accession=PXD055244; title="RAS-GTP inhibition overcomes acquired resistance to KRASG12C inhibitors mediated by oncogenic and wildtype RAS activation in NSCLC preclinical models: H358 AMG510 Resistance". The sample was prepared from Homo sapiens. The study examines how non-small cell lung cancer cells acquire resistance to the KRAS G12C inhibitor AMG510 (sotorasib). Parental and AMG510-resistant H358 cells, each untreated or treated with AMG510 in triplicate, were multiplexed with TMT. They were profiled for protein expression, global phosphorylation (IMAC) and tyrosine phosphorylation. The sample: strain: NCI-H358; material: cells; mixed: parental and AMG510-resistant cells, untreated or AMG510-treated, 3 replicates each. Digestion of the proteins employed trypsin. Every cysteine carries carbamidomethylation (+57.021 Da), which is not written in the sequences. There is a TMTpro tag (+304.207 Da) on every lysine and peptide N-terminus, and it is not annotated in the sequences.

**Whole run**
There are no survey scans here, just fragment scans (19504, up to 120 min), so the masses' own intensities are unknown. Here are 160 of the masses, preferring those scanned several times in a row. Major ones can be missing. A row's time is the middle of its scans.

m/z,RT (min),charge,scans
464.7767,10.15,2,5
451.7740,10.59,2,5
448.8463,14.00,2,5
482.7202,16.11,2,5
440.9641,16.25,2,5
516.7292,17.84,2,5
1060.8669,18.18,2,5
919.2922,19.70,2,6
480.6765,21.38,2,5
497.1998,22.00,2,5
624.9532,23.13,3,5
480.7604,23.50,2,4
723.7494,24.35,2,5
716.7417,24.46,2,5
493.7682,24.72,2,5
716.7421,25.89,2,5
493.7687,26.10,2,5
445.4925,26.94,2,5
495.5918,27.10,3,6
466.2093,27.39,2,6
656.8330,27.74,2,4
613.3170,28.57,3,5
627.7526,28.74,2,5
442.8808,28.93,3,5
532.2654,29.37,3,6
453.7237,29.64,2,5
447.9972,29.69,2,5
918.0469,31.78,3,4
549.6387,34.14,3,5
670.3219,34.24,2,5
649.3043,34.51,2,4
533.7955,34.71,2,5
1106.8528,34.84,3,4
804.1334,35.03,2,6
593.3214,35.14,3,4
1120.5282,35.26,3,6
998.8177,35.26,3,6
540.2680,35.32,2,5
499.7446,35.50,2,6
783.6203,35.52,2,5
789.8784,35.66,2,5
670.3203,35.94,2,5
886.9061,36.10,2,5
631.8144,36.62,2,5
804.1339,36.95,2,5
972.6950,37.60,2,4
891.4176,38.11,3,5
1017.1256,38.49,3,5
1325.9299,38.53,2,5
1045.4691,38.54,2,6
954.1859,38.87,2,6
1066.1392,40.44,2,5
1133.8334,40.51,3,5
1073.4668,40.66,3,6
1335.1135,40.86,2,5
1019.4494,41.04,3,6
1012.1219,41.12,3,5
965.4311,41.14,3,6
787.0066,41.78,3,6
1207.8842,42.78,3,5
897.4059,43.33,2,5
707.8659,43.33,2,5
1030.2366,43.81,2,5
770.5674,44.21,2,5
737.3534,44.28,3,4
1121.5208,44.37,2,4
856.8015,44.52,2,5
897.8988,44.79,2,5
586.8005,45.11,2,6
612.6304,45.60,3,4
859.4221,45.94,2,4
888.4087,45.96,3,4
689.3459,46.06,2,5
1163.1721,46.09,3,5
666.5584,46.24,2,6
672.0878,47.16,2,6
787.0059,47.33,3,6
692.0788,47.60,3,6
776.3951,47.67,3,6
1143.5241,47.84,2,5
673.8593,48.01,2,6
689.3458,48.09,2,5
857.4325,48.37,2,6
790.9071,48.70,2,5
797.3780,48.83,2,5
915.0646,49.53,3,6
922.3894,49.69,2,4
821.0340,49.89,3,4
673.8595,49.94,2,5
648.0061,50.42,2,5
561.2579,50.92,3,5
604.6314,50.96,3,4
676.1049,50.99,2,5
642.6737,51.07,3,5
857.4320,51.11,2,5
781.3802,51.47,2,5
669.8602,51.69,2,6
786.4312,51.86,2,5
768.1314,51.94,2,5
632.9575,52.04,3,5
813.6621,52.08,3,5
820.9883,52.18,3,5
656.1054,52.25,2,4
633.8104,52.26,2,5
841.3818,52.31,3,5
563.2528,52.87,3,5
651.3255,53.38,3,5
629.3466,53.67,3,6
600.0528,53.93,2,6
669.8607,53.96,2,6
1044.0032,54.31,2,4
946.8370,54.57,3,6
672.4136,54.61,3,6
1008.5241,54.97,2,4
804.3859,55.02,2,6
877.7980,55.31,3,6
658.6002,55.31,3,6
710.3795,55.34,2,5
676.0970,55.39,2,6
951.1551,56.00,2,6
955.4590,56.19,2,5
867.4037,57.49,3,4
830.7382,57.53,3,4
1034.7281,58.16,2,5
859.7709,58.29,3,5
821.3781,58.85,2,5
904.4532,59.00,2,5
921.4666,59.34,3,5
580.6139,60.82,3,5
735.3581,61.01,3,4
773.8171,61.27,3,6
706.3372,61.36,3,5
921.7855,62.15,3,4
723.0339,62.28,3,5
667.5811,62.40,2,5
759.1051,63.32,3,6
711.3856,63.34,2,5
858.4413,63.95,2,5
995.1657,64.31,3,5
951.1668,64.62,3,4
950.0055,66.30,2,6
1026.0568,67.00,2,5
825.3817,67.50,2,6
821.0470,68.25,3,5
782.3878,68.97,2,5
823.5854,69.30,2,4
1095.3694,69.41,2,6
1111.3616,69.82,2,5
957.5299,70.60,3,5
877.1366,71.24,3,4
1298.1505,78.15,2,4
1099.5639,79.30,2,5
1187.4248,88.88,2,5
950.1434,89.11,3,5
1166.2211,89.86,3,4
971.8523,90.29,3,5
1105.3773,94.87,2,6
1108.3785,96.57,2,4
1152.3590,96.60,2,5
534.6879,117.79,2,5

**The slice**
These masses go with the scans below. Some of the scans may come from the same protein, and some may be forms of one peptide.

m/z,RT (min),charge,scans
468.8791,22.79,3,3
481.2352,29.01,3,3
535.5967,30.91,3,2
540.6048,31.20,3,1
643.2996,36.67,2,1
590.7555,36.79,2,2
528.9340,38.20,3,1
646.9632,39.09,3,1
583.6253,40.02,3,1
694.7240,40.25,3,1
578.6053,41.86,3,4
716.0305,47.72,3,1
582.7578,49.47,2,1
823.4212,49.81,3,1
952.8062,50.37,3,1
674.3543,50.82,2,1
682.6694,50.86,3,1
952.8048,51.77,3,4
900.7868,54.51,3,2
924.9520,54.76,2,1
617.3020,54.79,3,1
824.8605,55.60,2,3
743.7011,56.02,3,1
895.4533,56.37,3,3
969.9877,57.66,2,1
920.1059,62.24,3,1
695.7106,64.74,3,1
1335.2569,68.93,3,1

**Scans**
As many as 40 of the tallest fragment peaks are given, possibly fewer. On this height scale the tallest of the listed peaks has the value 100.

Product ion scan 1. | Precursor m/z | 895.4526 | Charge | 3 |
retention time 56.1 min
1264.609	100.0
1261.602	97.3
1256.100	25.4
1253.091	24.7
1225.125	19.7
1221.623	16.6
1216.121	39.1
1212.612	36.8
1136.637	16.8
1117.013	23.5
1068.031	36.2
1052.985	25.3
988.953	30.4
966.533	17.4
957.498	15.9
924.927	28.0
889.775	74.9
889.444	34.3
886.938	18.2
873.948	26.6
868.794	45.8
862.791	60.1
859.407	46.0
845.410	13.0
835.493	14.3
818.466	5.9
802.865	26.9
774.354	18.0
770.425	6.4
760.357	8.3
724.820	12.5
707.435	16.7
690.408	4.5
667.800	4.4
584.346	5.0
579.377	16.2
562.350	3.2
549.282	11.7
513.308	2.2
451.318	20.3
Proposed peptides:
1. EDSARVY[Phospho]ENVGLMQQQK via the M+1 peak - 99%
Fragment assignments: 451.318 -> y1; 579.377 -> y2; 707.435 -> y3; 835.493 -> y4; 966.533 -> y5; 1136.637 -> y7; 1068.031 -> y15 2+; 549.282 -> b2; 667.800 -> b8 2+; 724.820 -> b9 2+; 774.354 -> b10 2+; 802.865 -> b11 2+; 859.407 -> b12 2+; 924.927 -> b13 2+; 988.953 -> b14 2+; 1052.985 -> b15 2+; 1117.013 -> b16 2+; 562.350 -> y2-NH3; 690.408 -> y3-NH3; 818.466 -> y4-NH3; 889.444 -> parent-NH3 3+; 889.775 -> parent-NH3 3+ isotope

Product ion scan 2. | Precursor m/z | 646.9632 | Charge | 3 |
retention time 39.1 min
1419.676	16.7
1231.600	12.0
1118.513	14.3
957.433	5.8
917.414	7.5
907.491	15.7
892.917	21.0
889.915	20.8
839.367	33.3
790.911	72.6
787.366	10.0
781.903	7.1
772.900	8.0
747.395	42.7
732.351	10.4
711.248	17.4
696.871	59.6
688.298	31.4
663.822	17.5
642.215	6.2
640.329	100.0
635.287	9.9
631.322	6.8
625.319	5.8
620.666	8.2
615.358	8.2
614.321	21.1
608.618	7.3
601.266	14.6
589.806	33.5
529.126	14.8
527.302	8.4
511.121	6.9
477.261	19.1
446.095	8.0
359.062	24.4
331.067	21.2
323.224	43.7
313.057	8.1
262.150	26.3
Proposed peptides:
1. DY[Phospho]STLTSVSSHDSR - 80%
Fragment assignments: 262.150 -> y2; 601.266 -> y5; 688.298 -> y6; 787.366 -> y7; 839.367 -> b12 2+; 957.433 -> y9-H2O

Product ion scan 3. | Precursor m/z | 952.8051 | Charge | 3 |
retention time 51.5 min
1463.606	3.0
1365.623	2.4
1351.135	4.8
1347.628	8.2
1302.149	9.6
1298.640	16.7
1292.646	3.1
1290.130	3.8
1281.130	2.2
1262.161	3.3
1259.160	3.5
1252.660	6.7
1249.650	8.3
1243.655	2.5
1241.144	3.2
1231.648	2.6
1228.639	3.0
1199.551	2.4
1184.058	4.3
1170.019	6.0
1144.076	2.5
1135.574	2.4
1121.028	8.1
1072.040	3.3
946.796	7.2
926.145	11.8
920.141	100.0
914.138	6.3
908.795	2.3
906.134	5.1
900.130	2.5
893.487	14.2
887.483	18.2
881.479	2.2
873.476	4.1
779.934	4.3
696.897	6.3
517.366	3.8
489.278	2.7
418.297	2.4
Proposed peptides:
1. LVPTGPTHREPS[Phospho]PVRY[Phospho]DNLSR via the M+1 peak - 80%
Fragment assignments: 489.278 -> y4; 1199.551 -> y9; 1463.606 -> y11; 1170.019 -> y19 2+; 418.297 -> b1; 517.366 -> b2; 696.897 -> b10 2+; 1184.058 -> b17 2+; 1365.623 -> y11-H3PO4; 1121.028 -> y19-H3PO4 2+; 779.934 -> b12-H3PO4 2+; 946.796 -> parent-NH3 3+

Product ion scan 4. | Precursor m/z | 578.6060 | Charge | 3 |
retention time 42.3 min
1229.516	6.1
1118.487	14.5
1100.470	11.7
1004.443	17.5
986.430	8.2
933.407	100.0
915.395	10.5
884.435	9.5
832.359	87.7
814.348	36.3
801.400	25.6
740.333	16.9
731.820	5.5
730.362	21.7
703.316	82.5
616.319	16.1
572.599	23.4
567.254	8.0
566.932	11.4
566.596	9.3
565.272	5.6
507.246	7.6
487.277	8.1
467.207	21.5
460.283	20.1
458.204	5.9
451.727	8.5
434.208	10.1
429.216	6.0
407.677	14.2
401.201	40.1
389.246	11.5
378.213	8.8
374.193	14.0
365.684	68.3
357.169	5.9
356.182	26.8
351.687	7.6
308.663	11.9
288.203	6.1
Proposed peptides: no confident match

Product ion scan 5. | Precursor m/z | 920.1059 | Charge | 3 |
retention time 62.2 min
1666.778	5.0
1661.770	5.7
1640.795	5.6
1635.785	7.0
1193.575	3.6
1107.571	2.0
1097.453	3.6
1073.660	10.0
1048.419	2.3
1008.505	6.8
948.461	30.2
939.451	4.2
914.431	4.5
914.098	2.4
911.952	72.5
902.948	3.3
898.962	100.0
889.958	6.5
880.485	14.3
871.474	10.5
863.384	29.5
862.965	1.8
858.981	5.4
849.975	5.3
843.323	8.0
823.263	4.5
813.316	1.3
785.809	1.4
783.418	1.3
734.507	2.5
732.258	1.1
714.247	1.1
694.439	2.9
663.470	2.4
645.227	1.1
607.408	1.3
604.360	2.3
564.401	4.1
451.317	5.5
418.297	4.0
Proposed peptides:
1. TY[Phospho]VDPHTY[Phospho]EDPNQAVLK - 90%
Fragment assignments: 451.317 -> y1; 564.401 -> y2; 663.470 -> y3; 734.507 -> y4; 1073.660 -> y7; 948.461 -> y13 2+; 863.384 -> b4; 785.809 -> b9 2+; 843.323 -> b10 2+; 1048.419 -> b14 2+; 939.451 -> y13-H2O 2+; 914.098 -> parent-H2O 3+; 914.431 -> parent-NH3 3+; 823.263 -> internal PHTY[Phospho]ED

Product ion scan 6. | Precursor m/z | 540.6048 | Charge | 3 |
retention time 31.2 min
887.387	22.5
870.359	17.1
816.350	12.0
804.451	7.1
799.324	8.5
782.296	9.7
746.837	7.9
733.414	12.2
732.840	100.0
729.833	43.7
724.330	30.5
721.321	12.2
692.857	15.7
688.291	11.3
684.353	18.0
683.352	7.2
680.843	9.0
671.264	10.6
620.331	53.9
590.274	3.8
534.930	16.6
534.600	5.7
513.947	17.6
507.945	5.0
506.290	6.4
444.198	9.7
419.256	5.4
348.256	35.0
Proposed peptides:
1. NSNIAQNY[Phospho]RR - 99%
Fragment assignments: 688.291 -> y4; 816.350 -> y5; 887.387 -> y6; 444.198 -> y6 2+; 419.256 -> b1; 506.290 -> b2; 620.331 -> b3; 733.414 -> b4; 804.451 -> b5; 671.264 -> y4-NH3; 799.324 -> y5-NH3; 870.359 -> y6-NH3; 507.945 -> parent-H3PO4 3+; 534.600 -> parent-H2O 3+; 534.930 -> parent-NH3 3+

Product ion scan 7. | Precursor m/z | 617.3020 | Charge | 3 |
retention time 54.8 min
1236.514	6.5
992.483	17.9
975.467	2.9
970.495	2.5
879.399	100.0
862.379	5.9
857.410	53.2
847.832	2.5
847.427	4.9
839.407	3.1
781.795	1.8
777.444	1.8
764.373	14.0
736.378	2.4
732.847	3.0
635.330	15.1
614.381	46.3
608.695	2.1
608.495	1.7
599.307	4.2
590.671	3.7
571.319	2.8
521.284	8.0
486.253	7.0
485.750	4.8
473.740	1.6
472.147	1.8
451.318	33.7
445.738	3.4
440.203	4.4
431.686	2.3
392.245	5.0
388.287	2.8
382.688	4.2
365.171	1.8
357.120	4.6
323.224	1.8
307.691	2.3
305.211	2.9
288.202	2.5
Proposed peptides:
1. SENEDIY[Phospho]YK via the M+1 peak - 99%
Fragment assignments: 451.318 -> y1; 614.381 -> y2; 307.691 -> y2 2+; 857.410 -> y3; 970.495 -> y4; 485.750 -> y4 2+; 392.245 -> b1; 521.284 -> b2; 635.330 -> b3; 764.373 -> b4; 879.399 -> b5; 992.483 -> b6; 862.379 -> b5-NH3; 736.378 -> a4; 357.120 -> internal IY[Phospho]; 472.147 -> internal DIY[Phospho]; 305.211 -> whole tag; 486.253 -> y4 2+ isotope

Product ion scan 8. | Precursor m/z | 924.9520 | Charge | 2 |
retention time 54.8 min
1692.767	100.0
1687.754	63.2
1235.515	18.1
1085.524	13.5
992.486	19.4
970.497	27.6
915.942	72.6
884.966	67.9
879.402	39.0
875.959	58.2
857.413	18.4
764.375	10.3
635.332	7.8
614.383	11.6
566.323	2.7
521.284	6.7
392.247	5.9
Proposed peptides:
1. SENEDIY[Phospho]YK - 99%
Fragment assignments: 614.383 -> y2; 857.413 -> y3; 970.497 -> y4; 1085.524 -> y5; 392.247 -> b1; 521.284 -> b2; 635.332 -> b3; 764.375 -> b4; 879.402 -> b5; 992.486 -> b6; 1235.515 -> b7; 875.959 -> parent-H3PO4 2+; 915.942 -> parent-H2O 2+

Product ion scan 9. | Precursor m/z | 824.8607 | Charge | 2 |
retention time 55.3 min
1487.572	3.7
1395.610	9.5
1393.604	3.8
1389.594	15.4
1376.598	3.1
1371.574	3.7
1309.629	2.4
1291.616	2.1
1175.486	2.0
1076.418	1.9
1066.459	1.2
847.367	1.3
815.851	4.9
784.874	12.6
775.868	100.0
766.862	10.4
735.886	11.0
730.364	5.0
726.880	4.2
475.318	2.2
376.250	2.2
Proposed peptides:
1. AVCSTY[Phospho]LQS[Phospho]R - 35%
2. AVCS[Phospho]TYLQS[Phospho]R - 30%
3. AVCS[Phospho]TY[Phospho]LQSR - 20%
The site of the modification is ambiguous.
Fragment assignments, assuming the first: 376.250 -> b1; 475.318 -> b2; 1066.459 -> b6; 1076.418 -> y8-H3PO4; 1175.486 -> y9-H3PO4; 1376.598 -> b9-H3PO4; 775.868 -> parent-H3PO4 2+; 815.851 -> parent-H2O 2+

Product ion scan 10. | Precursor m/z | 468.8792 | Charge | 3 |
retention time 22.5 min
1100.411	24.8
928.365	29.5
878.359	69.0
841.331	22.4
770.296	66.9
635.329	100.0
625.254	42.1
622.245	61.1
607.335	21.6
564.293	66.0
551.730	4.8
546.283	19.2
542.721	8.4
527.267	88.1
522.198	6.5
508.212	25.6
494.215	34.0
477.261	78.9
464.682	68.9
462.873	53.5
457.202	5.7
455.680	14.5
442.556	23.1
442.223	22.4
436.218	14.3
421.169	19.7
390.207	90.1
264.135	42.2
Proposed peptides:
1. GDSAY[Phospho]HSQR - 99%
Fragment assignments: 390.207 -> y3; 527.267 -> y4; 264.135 -> y4 2+; 770.296 -> y5; 841.331 -> y6; 421.169 -> y6 2+; 928.365 -> y7; 464.682 -> y7 2+; 522.198 -> y8 2+; 477.261 -> b2; 564.293 -> b3; 635.329 -> b4; 878.359 -> b5; 508.212 -> b6 2+; 551.730 -> b7 2+; 455.680 -> y7-H2O 2+; 546.283 -> b3-H2O; 542.721 -> b7-H2O 2+; 607.335 -> a4; 436.218 -> parent-H3PO4 3+; 462.873 -> parent-H2O 3+

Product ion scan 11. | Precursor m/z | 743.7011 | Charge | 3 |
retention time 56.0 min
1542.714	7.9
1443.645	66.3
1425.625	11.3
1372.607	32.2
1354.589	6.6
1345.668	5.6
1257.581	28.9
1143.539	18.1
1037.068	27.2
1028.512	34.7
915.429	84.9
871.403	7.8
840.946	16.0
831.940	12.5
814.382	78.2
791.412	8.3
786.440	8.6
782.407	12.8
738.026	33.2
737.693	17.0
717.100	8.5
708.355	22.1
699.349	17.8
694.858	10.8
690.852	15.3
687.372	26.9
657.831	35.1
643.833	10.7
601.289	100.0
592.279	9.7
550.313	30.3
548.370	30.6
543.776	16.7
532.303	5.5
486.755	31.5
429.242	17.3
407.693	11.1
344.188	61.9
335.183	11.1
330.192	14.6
Proposed peptides:
1. SASHVADNDITPY[Phospho]LVSR - 99%
Fragment assignments: 814.382 -> y6; 407.693 -> y6 2+; 915.429 -> y7; 1028.512 -> y8; 1143.539 -> y9; 1257.581 -> y10; 1372.607 -> y11; 1443.645 -> y12; 1542.714 -> y13; 550.313 -> b3; 687.372 -> b4; 344.188 -> b4 2+; 786.440 -> b5; 429.242 -> b6 2+; 486.755 -> b7 2+; 543.776 -> b8 2+; 601.289 -> b9 2+; 657.831 -> b10 2+; 708.355 -> b11 2+; 1354.589 -> y11-H2O; 1425.625 -> y12-H2O; 532.303 -> b3-H2O; 335.183 -> b4-H2O 2+; 592.279 -> b9-H2O 2+; 699.349 -> b11-H2O 2+; 737.693 -> parent-H2O 3+; 738.026 -> parent-NH3 3+

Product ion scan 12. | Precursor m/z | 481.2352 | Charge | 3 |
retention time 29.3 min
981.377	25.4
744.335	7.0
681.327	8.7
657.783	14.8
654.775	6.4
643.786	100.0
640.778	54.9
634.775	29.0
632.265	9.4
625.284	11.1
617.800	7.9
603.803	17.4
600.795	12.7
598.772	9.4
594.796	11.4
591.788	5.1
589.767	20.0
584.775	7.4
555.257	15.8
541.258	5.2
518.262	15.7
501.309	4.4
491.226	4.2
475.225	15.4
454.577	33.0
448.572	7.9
Proposed peptides:
1. RGY[Phospho]YGQSAR - 95%
Fragment assignments: 518.262 -> y5; 681.327 -> y6; 981.377 -> y8; 491.226 -> b5 2+; 555.257 -> b6 2+; 598.772 -> b7 2+; 501.309 -> b2-NH3; 744.335 -> b3-NH3; 589.767 -> b7-H2O 2+; 625.284 -> b8-H2O 2+; 448.572 -> parent-H3PO4 3+; 475.225 -> parent-H2O 3+

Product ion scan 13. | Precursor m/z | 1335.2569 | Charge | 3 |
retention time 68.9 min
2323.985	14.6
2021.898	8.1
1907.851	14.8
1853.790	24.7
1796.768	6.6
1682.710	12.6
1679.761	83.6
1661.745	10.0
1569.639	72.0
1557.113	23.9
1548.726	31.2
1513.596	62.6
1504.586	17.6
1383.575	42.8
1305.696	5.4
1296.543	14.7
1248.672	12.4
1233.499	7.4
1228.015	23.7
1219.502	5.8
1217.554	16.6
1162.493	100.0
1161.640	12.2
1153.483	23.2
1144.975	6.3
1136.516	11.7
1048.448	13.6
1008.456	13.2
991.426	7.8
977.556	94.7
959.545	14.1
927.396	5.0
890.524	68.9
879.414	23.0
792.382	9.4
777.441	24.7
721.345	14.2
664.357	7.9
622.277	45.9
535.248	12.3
Proposed peptides:
1. GSQSLLSPSSGY[Phospho]MPMNQGNLGESCQESAVSGSSER via the M+1 peak - 99%
Fragment assignments: 535.248 -> y5; 622.277 -> y6; 721.345 -> y7; 792.382 -> y8; 879.414 -> y9; 1008.456 -> y10; 1136.516 -> y11; 1296.543 -> y12; 1383.575 -> y13; 1569.639 -> y15; 1682.710 -> y16; 1796.768 -> y17; 1853.790 -> y18; 927.396 -> y18 2+; 991.426 -> y19 2+; 1048.448 -> y20 2+; 2323.985 -> y22; 1162.493 -> y22 2+; 1228.015 -> y23 2+; 1513.596 -> y28 2+; 1557.113 -> y29 2+; 664.357 -> b4; 777.441 -> b5; 890.524 -> b6; 977.556 -> b7; 1161.640 -> b9; 1248.672 -> b10; 1305.696 -> b11; 1548.726 -> b12; 1679.761 -> b13; 1907.851 -> b15; 2021.898 -> b16; 1153.483 -> y22-H2O 2+; 1219.502 -> y23-NH3 2+; 1504.586 -> y28-H2O 2+; 959.545 -> b7-H2O; 1661.745 -> b13-H2O

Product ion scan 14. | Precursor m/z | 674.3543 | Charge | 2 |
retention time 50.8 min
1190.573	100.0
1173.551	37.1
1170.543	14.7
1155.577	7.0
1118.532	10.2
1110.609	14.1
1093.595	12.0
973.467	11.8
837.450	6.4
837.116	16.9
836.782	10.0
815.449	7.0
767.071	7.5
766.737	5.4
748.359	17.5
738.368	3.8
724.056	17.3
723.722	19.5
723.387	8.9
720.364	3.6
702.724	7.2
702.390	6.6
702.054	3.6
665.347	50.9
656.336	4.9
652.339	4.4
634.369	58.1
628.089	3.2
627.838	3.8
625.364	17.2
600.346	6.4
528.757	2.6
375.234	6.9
Proposed peptides:
1. SY[Phospho]LPQTVR - 85%
Fragment assignments: 375.234 -> y3; 600.346 -> y5; 748.359 -> b3; 973.467 -> b5; 1155.577 -> b7-H2O; 720.364 -> a3; 625.364 -> parent-H3PO4 2+; 665.347 -> parent-H2O 2+

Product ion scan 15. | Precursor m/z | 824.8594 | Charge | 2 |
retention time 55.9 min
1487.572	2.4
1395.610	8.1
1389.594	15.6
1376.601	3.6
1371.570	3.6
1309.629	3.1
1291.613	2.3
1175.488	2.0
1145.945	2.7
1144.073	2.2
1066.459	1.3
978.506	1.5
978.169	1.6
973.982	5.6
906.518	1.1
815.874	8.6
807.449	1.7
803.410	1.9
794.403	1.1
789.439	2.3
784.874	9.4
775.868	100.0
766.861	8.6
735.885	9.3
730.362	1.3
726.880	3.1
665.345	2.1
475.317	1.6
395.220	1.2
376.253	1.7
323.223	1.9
Proposed peptides:
1. AVCSTY[Phospho]LQS[Phospho]R - 65%
2. AVCS[Phospho]TYLQS[Phospho]R - 10%
3. AVCST[Phospho]YLQS[Phospho]R - 5%
The site of the modification is ambiguous.
Fragment assignments, assuming the first: 376.253 -> b1; 475.317 -> b2; 1066.459 -> b6; 1175.488 -> y9-H3PO4; 1376.601 -> b9-H3PO4; 775.868 -> parent-H3PO4 2+

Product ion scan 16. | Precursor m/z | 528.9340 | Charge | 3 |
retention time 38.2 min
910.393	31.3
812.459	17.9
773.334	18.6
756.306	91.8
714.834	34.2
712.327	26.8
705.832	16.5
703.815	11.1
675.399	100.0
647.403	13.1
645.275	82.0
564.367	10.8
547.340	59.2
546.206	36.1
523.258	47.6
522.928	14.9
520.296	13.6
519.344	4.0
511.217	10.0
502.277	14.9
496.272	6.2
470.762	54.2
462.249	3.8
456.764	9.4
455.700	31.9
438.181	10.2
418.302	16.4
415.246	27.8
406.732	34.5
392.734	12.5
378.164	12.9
Proposed peptides:
1. LEQHQVY[Phospho]GAR - 99%
Fragment assignments: 546.206 -> y4; 645.275 -> y5; 773.334 -> y6; 910.393 -> y7; 455.700 -> y7 2+; 418.302 -> b1; 547.340 -> b2; 675.399 -> b3; 812.459 -> b4; 406.732 -> b4 2+; 470.762 -> b5 2+; 520.296 -> b6 2+; 756.306 -> y6-NH3; 511.217 -> y8-NH3 2+; 462.249 -> b5-NH3 2+; 519.344 -> a2; 647.403 -> a3; 496.272 -> parent-H3PO4 3+; 522.928 -> parent-H2O 3+; 523.258 -> parent-NH3 3+

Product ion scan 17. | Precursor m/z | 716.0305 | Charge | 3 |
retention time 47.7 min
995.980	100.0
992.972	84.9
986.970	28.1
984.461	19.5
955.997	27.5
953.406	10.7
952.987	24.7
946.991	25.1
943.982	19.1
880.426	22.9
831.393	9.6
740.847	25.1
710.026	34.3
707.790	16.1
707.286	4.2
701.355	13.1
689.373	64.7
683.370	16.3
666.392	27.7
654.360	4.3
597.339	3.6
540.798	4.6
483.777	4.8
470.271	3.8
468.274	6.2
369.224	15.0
Proposed peptides:
1. YQY[Phospho]GGLNSGRPVTPPR - 80%
2. Y[Phospho]QYGGLNSGRPVTPPR - 15%
The site of the modification is ambiguous.
Fragment assignments, assuming the first: 369.224 -> y3; 470.271 -> y4; 666.392 -> y6; 483.777 -> y9 2+; 540.798 -> y10 2+; 597.339 -> y11 2+; 654.360 -> y13 2+; 468.274 -> b1; 953.406 -> b5; 740.847 -> b10 2+; 831.393 -> y15-NH3 2+; 880.426 -> b13-H2O 2+; 683.370 -> parent-H3PO4 3+; 710.026 -> parent-H2O 3+

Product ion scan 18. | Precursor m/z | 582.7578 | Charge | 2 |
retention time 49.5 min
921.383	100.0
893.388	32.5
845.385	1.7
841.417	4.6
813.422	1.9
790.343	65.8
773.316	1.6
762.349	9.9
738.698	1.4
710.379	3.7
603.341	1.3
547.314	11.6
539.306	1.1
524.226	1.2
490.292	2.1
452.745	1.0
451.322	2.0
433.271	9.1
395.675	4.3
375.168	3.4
Proposed peptides:
1. QGGY[Phospho]MPQ - 98%
Fragment assignments: 375.168 -> y3; 433.271 -> b1; 490.292 -> b2; 547.314 -> b3; 790.343 -> b4; 921.383 -> b5; 773.316 -> b4-NH3; 762.349 -> a4; 893.388 -> a5

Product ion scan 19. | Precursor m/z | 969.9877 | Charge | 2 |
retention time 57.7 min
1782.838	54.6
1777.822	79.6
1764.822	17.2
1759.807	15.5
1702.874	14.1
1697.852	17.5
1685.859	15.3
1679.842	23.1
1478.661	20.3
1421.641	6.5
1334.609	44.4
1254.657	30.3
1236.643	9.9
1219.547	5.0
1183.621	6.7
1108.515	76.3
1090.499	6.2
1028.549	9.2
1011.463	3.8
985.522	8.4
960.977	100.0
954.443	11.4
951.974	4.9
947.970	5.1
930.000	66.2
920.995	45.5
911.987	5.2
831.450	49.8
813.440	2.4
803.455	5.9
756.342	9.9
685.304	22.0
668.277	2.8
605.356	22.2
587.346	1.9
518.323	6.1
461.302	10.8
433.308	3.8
Proposed peptides:
1. GVGSPEPGPTAPY[Phospho]LGR - 99%
Fragment assignments: 685.304 -> y5; 756.342 -> y6; 954.443 -> y8; 1011.463 -> y9; 1108.515 -> y10; 1334.609 -> y12; 1421.641 -> y13; 1478.661 -> y14; 461.302 -> b2; 518.323 -> b3; 605.356 -> b4; 831.450 -> b6; 985.522 -> b8; 1183.621 -> b10; 1254.657 -> b11; 668.277 -> y5-NH3; 1090.499 -> y10-H2O; 1219.547 -> y11-H2O; 587.346 -> b4-H2O; 813.440 -> b6-H2O; 1236.643 -> b11-H2O; 433.308 -> a2; 803.455 -> a6; 920.995 -> parent-H3PO4 2+; 960.977 -> parent-H2O 2+

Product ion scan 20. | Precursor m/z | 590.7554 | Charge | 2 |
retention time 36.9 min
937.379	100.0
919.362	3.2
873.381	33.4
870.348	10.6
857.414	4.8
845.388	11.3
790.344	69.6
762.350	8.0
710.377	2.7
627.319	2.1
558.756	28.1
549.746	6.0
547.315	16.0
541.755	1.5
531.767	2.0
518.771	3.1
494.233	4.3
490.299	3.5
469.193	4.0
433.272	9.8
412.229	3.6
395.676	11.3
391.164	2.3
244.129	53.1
Against scan 18, this peptide measures about 16.00 Da heavier. Shared peaks include that scan's b1, b2, b3 and b4. Moved by the same mass: scan 18's b5 to 937.379, y3 to 391.164.
Proposed peptides:
1. QGGY[Phospho]M[Oxidation]PQ - 99%
Fragment assignments: 244.129 -> y2; 391.164 -> y3; 433.272 -> b1; 490.299 -> b2; 547.315 -> b3; 790.344 -> b4; 937.379 -> b5; 873.381 -> b5-CH4SO; 919.362 -> b5-H2O; 762.350 -> a4; 558.756 -> parent-CH4SO 2+

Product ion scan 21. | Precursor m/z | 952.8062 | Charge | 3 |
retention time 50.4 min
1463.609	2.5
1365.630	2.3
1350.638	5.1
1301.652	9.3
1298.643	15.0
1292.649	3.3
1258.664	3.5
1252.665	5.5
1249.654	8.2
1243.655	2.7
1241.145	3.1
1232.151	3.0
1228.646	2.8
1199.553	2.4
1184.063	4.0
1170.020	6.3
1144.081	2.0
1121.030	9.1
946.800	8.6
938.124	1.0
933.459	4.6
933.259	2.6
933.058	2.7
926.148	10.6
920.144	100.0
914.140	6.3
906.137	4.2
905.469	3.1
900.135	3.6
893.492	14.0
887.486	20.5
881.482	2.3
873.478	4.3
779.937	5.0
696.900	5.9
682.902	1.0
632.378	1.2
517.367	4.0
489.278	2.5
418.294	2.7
Proposed peptides:
1. LVPTGPTHREPS[Phospho]PVRY[Phospho]DNLSR via the M+1 peak - 80%
Fragment assignments: 489.278 -> y4; 1199.553 -> y9; 1463.609 -> y11; 1170.020 -> y19 2+; 418.294 -> b1; 517.367 -> b2; 632.378 -> b9 2+; 696.900 -> b10 2+; 1184.063 -> b17 2+; 1365.630 -> y11-H3PO4; 1121.030 -> y19-H3PO4 2+; 779.937 -> b12-H3PO4 2+; 946.800 -> parent-NH3 3+

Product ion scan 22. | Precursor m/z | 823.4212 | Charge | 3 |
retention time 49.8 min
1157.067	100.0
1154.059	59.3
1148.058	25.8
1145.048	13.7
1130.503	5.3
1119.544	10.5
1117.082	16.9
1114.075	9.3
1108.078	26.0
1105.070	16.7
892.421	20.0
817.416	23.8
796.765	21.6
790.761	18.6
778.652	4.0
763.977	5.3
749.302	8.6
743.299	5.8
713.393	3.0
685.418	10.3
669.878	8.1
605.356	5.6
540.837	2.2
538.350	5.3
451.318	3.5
Proposed peptides:
1. TQNKEESY[Phospho]DFSK - 98%
Fragment assignments: 451.318 -> y1; 538.350 -> y2; 685.418 -> y3; 1130.503 -> y6; 540.837 -> b4 2+; 605.356 -> b5 2+; 669.878 -> b6 2+; 713.393 -> b7 2+; 892.421 -> b9 2+; 790.761 -> parent-H3PO4 3+; 817.416 -> parent-H2O 3+

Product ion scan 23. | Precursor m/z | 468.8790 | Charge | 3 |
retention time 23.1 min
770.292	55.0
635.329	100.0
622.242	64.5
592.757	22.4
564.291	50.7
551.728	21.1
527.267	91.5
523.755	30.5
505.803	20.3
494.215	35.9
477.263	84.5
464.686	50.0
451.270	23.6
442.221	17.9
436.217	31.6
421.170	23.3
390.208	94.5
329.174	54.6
The same precursor as scan 10. Recurring here: that scan's b3, b4, b7 2+, y3, y4, y5, y6 2+ and y7 2+.
Proposed peptides:
1. GDSAY[Phospho]HSQR - 99%
Fragment assignments: 390.208 -> y3; 527.267 -> y4; 770.292 -> y5; 421.170 -> y6 2+; 464.686 -> y7 2+; 477.263 -> b2; 564.291 -> b3; 635.329 -> b4; 551.728 -> b7 2+; 436.217 -> parent-H3PO4 3+

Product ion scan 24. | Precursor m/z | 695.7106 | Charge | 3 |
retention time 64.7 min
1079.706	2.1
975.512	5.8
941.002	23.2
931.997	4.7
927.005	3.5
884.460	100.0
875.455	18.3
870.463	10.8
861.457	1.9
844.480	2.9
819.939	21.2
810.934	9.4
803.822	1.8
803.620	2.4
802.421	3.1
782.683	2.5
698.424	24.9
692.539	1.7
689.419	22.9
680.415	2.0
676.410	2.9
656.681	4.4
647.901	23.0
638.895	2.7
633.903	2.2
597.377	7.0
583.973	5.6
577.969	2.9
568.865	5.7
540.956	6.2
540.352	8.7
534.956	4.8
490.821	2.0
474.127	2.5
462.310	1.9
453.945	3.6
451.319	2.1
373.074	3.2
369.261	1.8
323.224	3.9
Proposed peptides:
1. KVSGVGGTTY[Phospho]EISV - 95%
Fragment assignments: 369.261 -> b1 2+; 462.310 -> b3 2+; 490.821 -> b4 2+; 1079.706 -> b5; 540.352 -> b5 2+; 568.865 -> b6 2+; 597.377 -> b7 2+; 647.901 -> b8 2+; 698.424 -> b9 2+; 819.939 -> b10 2+; 884.460 -> b11 2+; 941.002 -> b12 2+; 638.895 -> b8-H2O 2+; 689.419 -> b9-H2O 2+; 810.934 -> b10-H2O 2+; 875.455 -> b11-H2O 2+; 931.997 -> b12-H2O 2+; 975.512 -> b13-H2O 2+; 474.127 -> internal TY[Phospho]E

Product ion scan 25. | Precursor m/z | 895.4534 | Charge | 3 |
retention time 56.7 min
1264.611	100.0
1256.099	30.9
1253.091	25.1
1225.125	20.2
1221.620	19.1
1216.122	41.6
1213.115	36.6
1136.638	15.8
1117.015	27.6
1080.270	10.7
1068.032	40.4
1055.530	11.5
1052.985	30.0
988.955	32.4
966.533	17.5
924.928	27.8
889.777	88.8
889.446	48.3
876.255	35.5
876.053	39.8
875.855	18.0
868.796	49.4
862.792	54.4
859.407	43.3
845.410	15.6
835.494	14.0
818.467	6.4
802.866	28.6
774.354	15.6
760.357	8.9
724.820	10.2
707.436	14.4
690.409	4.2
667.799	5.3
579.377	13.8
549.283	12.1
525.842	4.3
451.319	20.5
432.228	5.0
Proposed peptides:
1. EDSARVY[Phospho]ENVGLMQQQK via the M+1 peak - 99%
Fragment assignments: 451.319 -> y1; 579.377 -> y2; 707.436 -> y3; 835.494 -> y4; 966.533 -> y5; 1136.638 -> y7; 1068.032 -> y15 2+; 549.283 -> b2; 432.228 -> b5 2+; 667.799 -> b8 2+; 724.820 -> b9 2+; 774.354 -> b10 2+; 802.866 -> b11 2+; 859.407 -> b12 2+; 924.928 -> b13 2+; 988.955 -> b14 2+; 1052.985 -> b15 2+; 1117.015 -> b16 2+; 690.409 -> y3-NH3; 818.467 -> y4-NH3; 889.446 -> parent-NH3 3+; 889.777 -> parent-NH3 3+ isotope

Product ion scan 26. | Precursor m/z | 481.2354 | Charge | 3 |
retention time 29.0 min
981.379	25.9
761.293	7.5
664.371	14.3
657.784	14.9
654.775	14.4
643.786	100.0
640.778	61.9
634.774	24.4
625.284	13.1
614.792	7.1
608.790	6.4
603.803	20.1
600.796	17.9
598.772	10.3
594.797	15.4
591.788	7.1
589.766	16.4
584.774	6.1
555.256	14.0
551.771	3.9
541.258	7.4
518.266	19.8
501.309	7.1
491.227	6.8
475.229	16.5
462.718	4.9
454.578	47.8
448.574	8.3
The same precursor as scan 12 and at about the same time. A modification may sit on another residue here, which would move the fragments between the two sites. Shared peaks include that scan's b5 2+, b6 2+, b7 2+, y5 and y8.
Proposed peptides:
1. RGYY[Phospho]GQSAR - 95%
Fragment assignments: 518.266 -> y5; 761.293 -> y6; 981.379 -> y8; 462.718 -> b4 2+; 491.227 -> b5 2+; 555.256 -> b6 2+; 598.772 -> b7 2+; 501.309 -> b2-NH3; 664.371 -> b3-NH3; 589.766 -> b7-H2O 2+; 625.284 -> b8-H2O 2+; 448.574 -> parent-H3PO4 3+; 475.229 -> parent-H2O 3+

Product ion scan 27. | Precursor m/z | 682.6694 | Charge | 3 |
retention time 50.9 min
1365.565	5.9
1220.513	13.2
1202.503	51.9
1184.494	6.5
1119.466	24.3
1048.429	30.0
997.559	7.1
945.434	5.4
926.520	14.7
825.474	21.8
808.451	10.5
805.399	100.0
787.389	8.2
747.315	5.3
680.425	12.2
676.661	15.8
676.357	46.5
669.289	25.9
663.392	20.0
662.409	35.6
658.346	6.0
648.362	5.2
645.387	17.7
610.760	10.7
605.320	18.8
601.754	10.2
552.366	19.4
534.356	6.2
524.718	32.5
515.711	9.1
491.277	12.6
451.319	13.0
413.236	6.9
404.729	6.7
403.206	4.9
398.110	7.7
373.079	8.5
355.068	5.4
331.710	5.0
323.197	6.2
Proposed peptides: no confident match

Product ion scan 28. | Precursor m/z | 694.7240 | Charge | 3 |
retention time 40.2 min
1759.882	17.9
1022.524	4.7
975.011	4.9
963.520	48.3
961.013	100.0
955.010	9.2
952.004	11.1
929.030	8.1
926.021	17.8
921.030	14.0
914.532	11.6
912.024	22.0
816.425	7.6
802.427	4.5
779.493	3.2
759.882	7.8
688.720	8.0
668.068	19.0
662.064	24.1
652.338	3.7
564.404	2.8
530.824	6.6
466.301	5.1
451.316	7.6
Proposed peptides:
1. KGHEY[Phospho]TNIK - 99%
Fragment assignments: 451.316 -> y1; 564.404 -> y2; 779.493 -> y4; 1022.524 -> y5; 466.301 -> b3 2+; 530.824 -> b4 2+; 652.338 -> b5 2+; 759.882 -> b7 2+; 816.425 -> b8 2+; 662.064 -> parent-H3PO4 3+; 688.720 -> parent-H2O 3+

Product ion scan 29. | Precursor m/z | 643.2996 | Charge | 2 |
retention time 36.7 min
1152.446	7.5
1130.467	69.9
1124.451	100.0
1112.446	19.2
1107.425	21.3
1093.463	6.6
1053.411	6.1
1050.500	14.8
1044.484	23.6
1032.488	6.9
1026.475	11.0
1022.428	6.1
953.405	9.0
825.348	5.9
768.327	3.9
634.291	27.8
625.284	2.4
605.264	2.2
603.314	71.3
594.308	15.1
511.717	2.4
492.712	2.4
Proposed peptides:
1. GY[Phospho]YGQSAR - 95%
Fragment assignments: 605.264 -> b2; 768.327 -> b3; 825.348 -> b4; 953.405 -> b5; 1022.428 -> b6-H2O; 1093.463 -> b7-H2O; 594.308 -> parent-H3PO4 2+; 634.291 -> parent-H2O 2+

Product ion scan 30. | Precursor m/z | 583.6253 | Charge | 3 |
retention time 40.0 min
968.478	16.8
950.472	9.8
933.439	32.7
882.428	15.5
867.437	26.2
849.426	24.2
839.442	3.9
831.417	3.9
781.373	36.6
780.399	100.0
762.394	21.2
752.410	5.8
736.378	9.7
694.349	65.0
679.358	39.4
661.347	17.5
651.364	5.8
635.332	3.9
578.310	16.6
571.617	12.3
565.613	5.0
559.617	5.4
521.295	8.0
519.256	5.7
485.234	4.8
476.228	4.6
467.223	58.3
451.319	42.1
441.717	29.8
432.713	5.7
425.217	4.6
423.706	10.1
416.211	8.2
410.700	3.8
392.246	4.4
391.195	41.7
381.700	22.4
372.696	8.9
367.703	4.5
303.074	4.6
Proposed peptides:
1. SEGTTSTSY[Phospho]K - 99%
Fragment assignments: 451.319 -> y1; 694.349 -> y2; 781.373 -> y3; 391.195 -> y3 2+; 882.428 -> y4; 441.717 -> y4 2+; 485.234 -> y5 2+; 392.246 -> b1; 578.310 -> b3; 679.358 -> b4; 780.399 -> b5; 867.437 -> b6; 968.478 -> b7; 432.713 -> y4-H2O 2+; 476.228 -> y5-H2O 2+; 661.347 -> b4-H2O; 762.394 -> b5-H2O; 849.426 -> b6-H2O; 950.472 -> b7-H2O; 651.364 -> a4; 752.410 -> a5; 839.442 -> a6

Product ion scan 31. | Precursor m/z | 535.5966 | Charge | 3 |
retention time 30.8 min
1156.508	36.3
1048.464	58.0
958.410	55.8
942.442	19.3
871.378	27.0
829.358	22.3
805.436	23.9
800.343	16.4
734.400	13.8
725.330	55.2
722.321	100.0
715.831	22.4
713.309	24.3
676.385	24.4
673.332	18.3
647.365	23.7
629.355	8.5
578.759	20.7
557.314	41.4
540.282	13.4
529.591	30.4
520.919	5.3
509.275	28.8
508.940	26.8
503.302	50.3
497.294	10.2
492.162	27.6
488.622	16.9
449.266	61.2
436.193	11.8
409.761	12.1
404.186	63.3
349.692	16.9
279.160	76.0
Proposed peptides:
1. GSPTSAY[Phospho]PERR - 99%
Fragment assignments: 557.314 -> y4; 279.160 -> y4 2+; 800.343 -> y5; 871.378 -> y6; 436.193 -> y6 2+; 958.410 -> y7; 1156.508 -> y9; 578.759 -> y9 2+; 449.266 -> b2; 647.365 -> b4; 734.400 -> b5; 805.436 -> b6; 1048.464 -> b7; 715.831 -> b10 2+; 540.282 -> y4-NH3; 629.355 -> b4-H2O; 529.591 -> parent-H2O 3+

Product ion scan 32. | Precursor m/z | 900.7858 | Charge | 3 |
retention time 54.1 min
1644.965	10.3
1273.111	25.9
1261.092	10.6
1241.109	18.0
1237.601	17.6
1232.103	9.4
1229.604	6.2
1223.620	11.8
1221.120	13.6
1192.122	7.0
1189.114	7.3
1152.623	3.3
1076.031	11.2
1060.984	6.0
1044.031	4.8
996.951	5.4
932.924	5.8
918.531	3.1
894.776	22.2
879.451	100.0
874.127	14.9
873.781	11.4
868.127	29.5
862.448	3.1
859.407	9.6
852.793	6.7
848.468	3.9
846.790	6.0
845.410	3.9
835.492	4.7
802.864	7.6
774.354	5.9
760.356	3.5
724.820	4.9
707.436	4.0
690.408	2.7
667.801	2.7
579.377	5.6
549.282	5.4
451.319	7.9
Proposed peptides:
1. EDSARVY[Phospho]ENVGLM[Oxidation]QQQK via the M+1 peak - 99%
Fragment assignments: 451.319 -> y1; 579.377 -> y2; 707.436 -> y3; 835.492 -> y4; 1152.623 -> y7; 1076.031 -> y15 2+; 549.282 -> b2; 667.801 -> b8 2+; 724.820 -> b9 2+; 774.354 -> b10 2+; 802.864 -> b11 2+; 859.407 -> b12 2+; 932.924 -> b13 2+; 996.951 -> b14 2+; 1060.984 -> b15 2+; 690.408 -> y3-NH3; 918.531 -> y5-CH4SO; 1044.031 -> y15-CH4SO 2+; 894.776 -> parent-NH3 3+

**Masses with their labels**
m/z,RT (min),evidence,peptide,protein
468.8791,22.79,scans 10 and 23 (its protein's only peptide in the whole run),GDSAY[Phospho]HSQR,ERBB3 (rests on one peptide)
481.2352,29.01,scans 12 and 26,RGYY[Phospho]GQSAR,TJP2
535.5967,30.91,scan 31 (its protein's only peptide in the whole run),GSPTSAY[Phospho]PERR,FAM83H (rests on one peptide)
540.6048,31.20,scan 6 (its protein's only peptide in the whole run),NSNIAQNY[Phospho]RR,MTSS2 (rests on one peptide)
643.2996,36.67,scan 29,GY[Phospho]YGQSAR,TJP2
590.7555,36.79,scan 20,QGGY[Phospho]M[Oxidation]PQ,IL6ST
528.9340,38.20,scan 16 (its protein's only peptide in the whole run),LEQHQVY[Phospho]GAR,ARHGAP32 (rests on one peptide)
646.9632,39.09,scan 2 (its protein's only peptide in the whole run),DY[Phospho]STLTSVSSHDSR (uncertain),"ITGB4, if the peptide is right (rests on one peptide)"
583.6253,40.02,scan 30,SEGTTSTSY[Phospho]K,ZDHHC5
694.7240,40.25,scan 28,KGHEY[Phospho]TNIK,PTPN11
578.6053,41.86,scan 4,not assigned,-
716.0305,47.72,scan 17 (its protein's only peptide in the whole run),YQY[Phospho]GGLNSGRPVTPPR (site uncertain),PPP1CB (rests on one peptide)
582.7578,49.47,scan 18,QGGY[Phospho]MPQ,IL6ST
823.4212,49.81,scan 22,TQNKEESY[Phospho]DFSK,TJP2
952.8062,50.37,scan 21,LVPTGPTHREPS[Phospho]PVRY[Phospho]DNLSR via the M+1 peak (uncertain),"ZDHHC5, if the peptide is right"
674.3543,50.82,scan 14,SY[Phospho]LPQTVR,IL6ST
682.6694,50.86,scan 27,not assigned,-
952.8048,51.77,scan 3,LVPTGPTHREPS[Phospho]PVRY[Phospho]DNLSR via the M+1 peak (uncertain),"ZDHHC5, if the peptide is right"
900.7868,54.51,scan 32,EDSARVY[Phospho]ENVGLM[Oxidation]QQQK via the M+1 peak,PTPN11
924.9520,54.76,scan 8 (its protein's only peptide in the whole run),SENEDIY[Phospho]YK,ADGRL2 (rests on one peptide)
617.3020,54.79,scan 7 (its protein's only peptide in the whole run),SENEDIY[Phospho]YK via the M+1 peak,ADGRL2 (rests on one peptide)
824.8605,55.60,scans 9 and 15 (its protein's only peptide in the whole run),AVCSTY[Phospho]LQS[Phospho]R (uncertain),"HIPK1 (or a close relative), if the peptide is right (rests on one peptide)"
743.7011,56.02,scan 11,SASHVADNDITPY[Phospho]LVSR,PRP4K
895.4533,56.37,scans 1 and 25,EDSARVY[Phospho]ENVGLMQQQK via the M+1 peak,PTPN11
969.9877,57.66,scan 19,GVGSPEPGPTAPY[Phospho]LGR,ZDHHC5
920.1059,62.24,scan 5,TY[Phospho]VDPHTY[Phospho]EDPNQAVLK,EPHA2
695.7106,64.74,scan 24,KVSGVGGTTY[Phospho]EISV,ZDHHC5 (or a close relative)
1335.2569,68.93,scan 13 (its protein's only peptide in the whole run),GSQSLLSPSSGY[Phospho]MPMNQGNLGESCQESAVSGSSER via the M+1 peak,ERBB3 (rests on one peptide)

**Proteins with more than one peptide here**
- Scans 1, 25, 28 and 32: 2 peptides of Tyrosine-protein phosphatase non-receptor type 11 (PTPN11, Q06124). These scans cover residues 538-546 and 574-590 of its 593 residues.
- Scans 10, 13 and 23: 2 peptides of Receptor tyrosine-protein kinase erbB-3 (ERBB3, P21860). These scans cover residues 1043-1077 and 1128-1136 of its 1342 residues.
- Scans 12, 22, 26 and 29: 3 peptides of Tight junction protein 2 (TJP2, Q9UDY2). These scans cover residues 1000-1011 and 1176-1184 of its 1190 residues.
- Scans 14, 18 and 20: 2 peptides of Interleukin-6 receptor subunit beta (IL6ST, P40189). These scans cover residues 904-918 of its 918 residues.
- Scans 19, 24 and 30: 3 peptides of Palmitoyltransferase ZDHHC5 (ZDHHC5, Q9C0B5). These scans cover residues 448-457, 618-633 and 702-715 of its 715 residues. 1 of the peptides could also come from a close relative. Scans 3 and 21 may belong here too.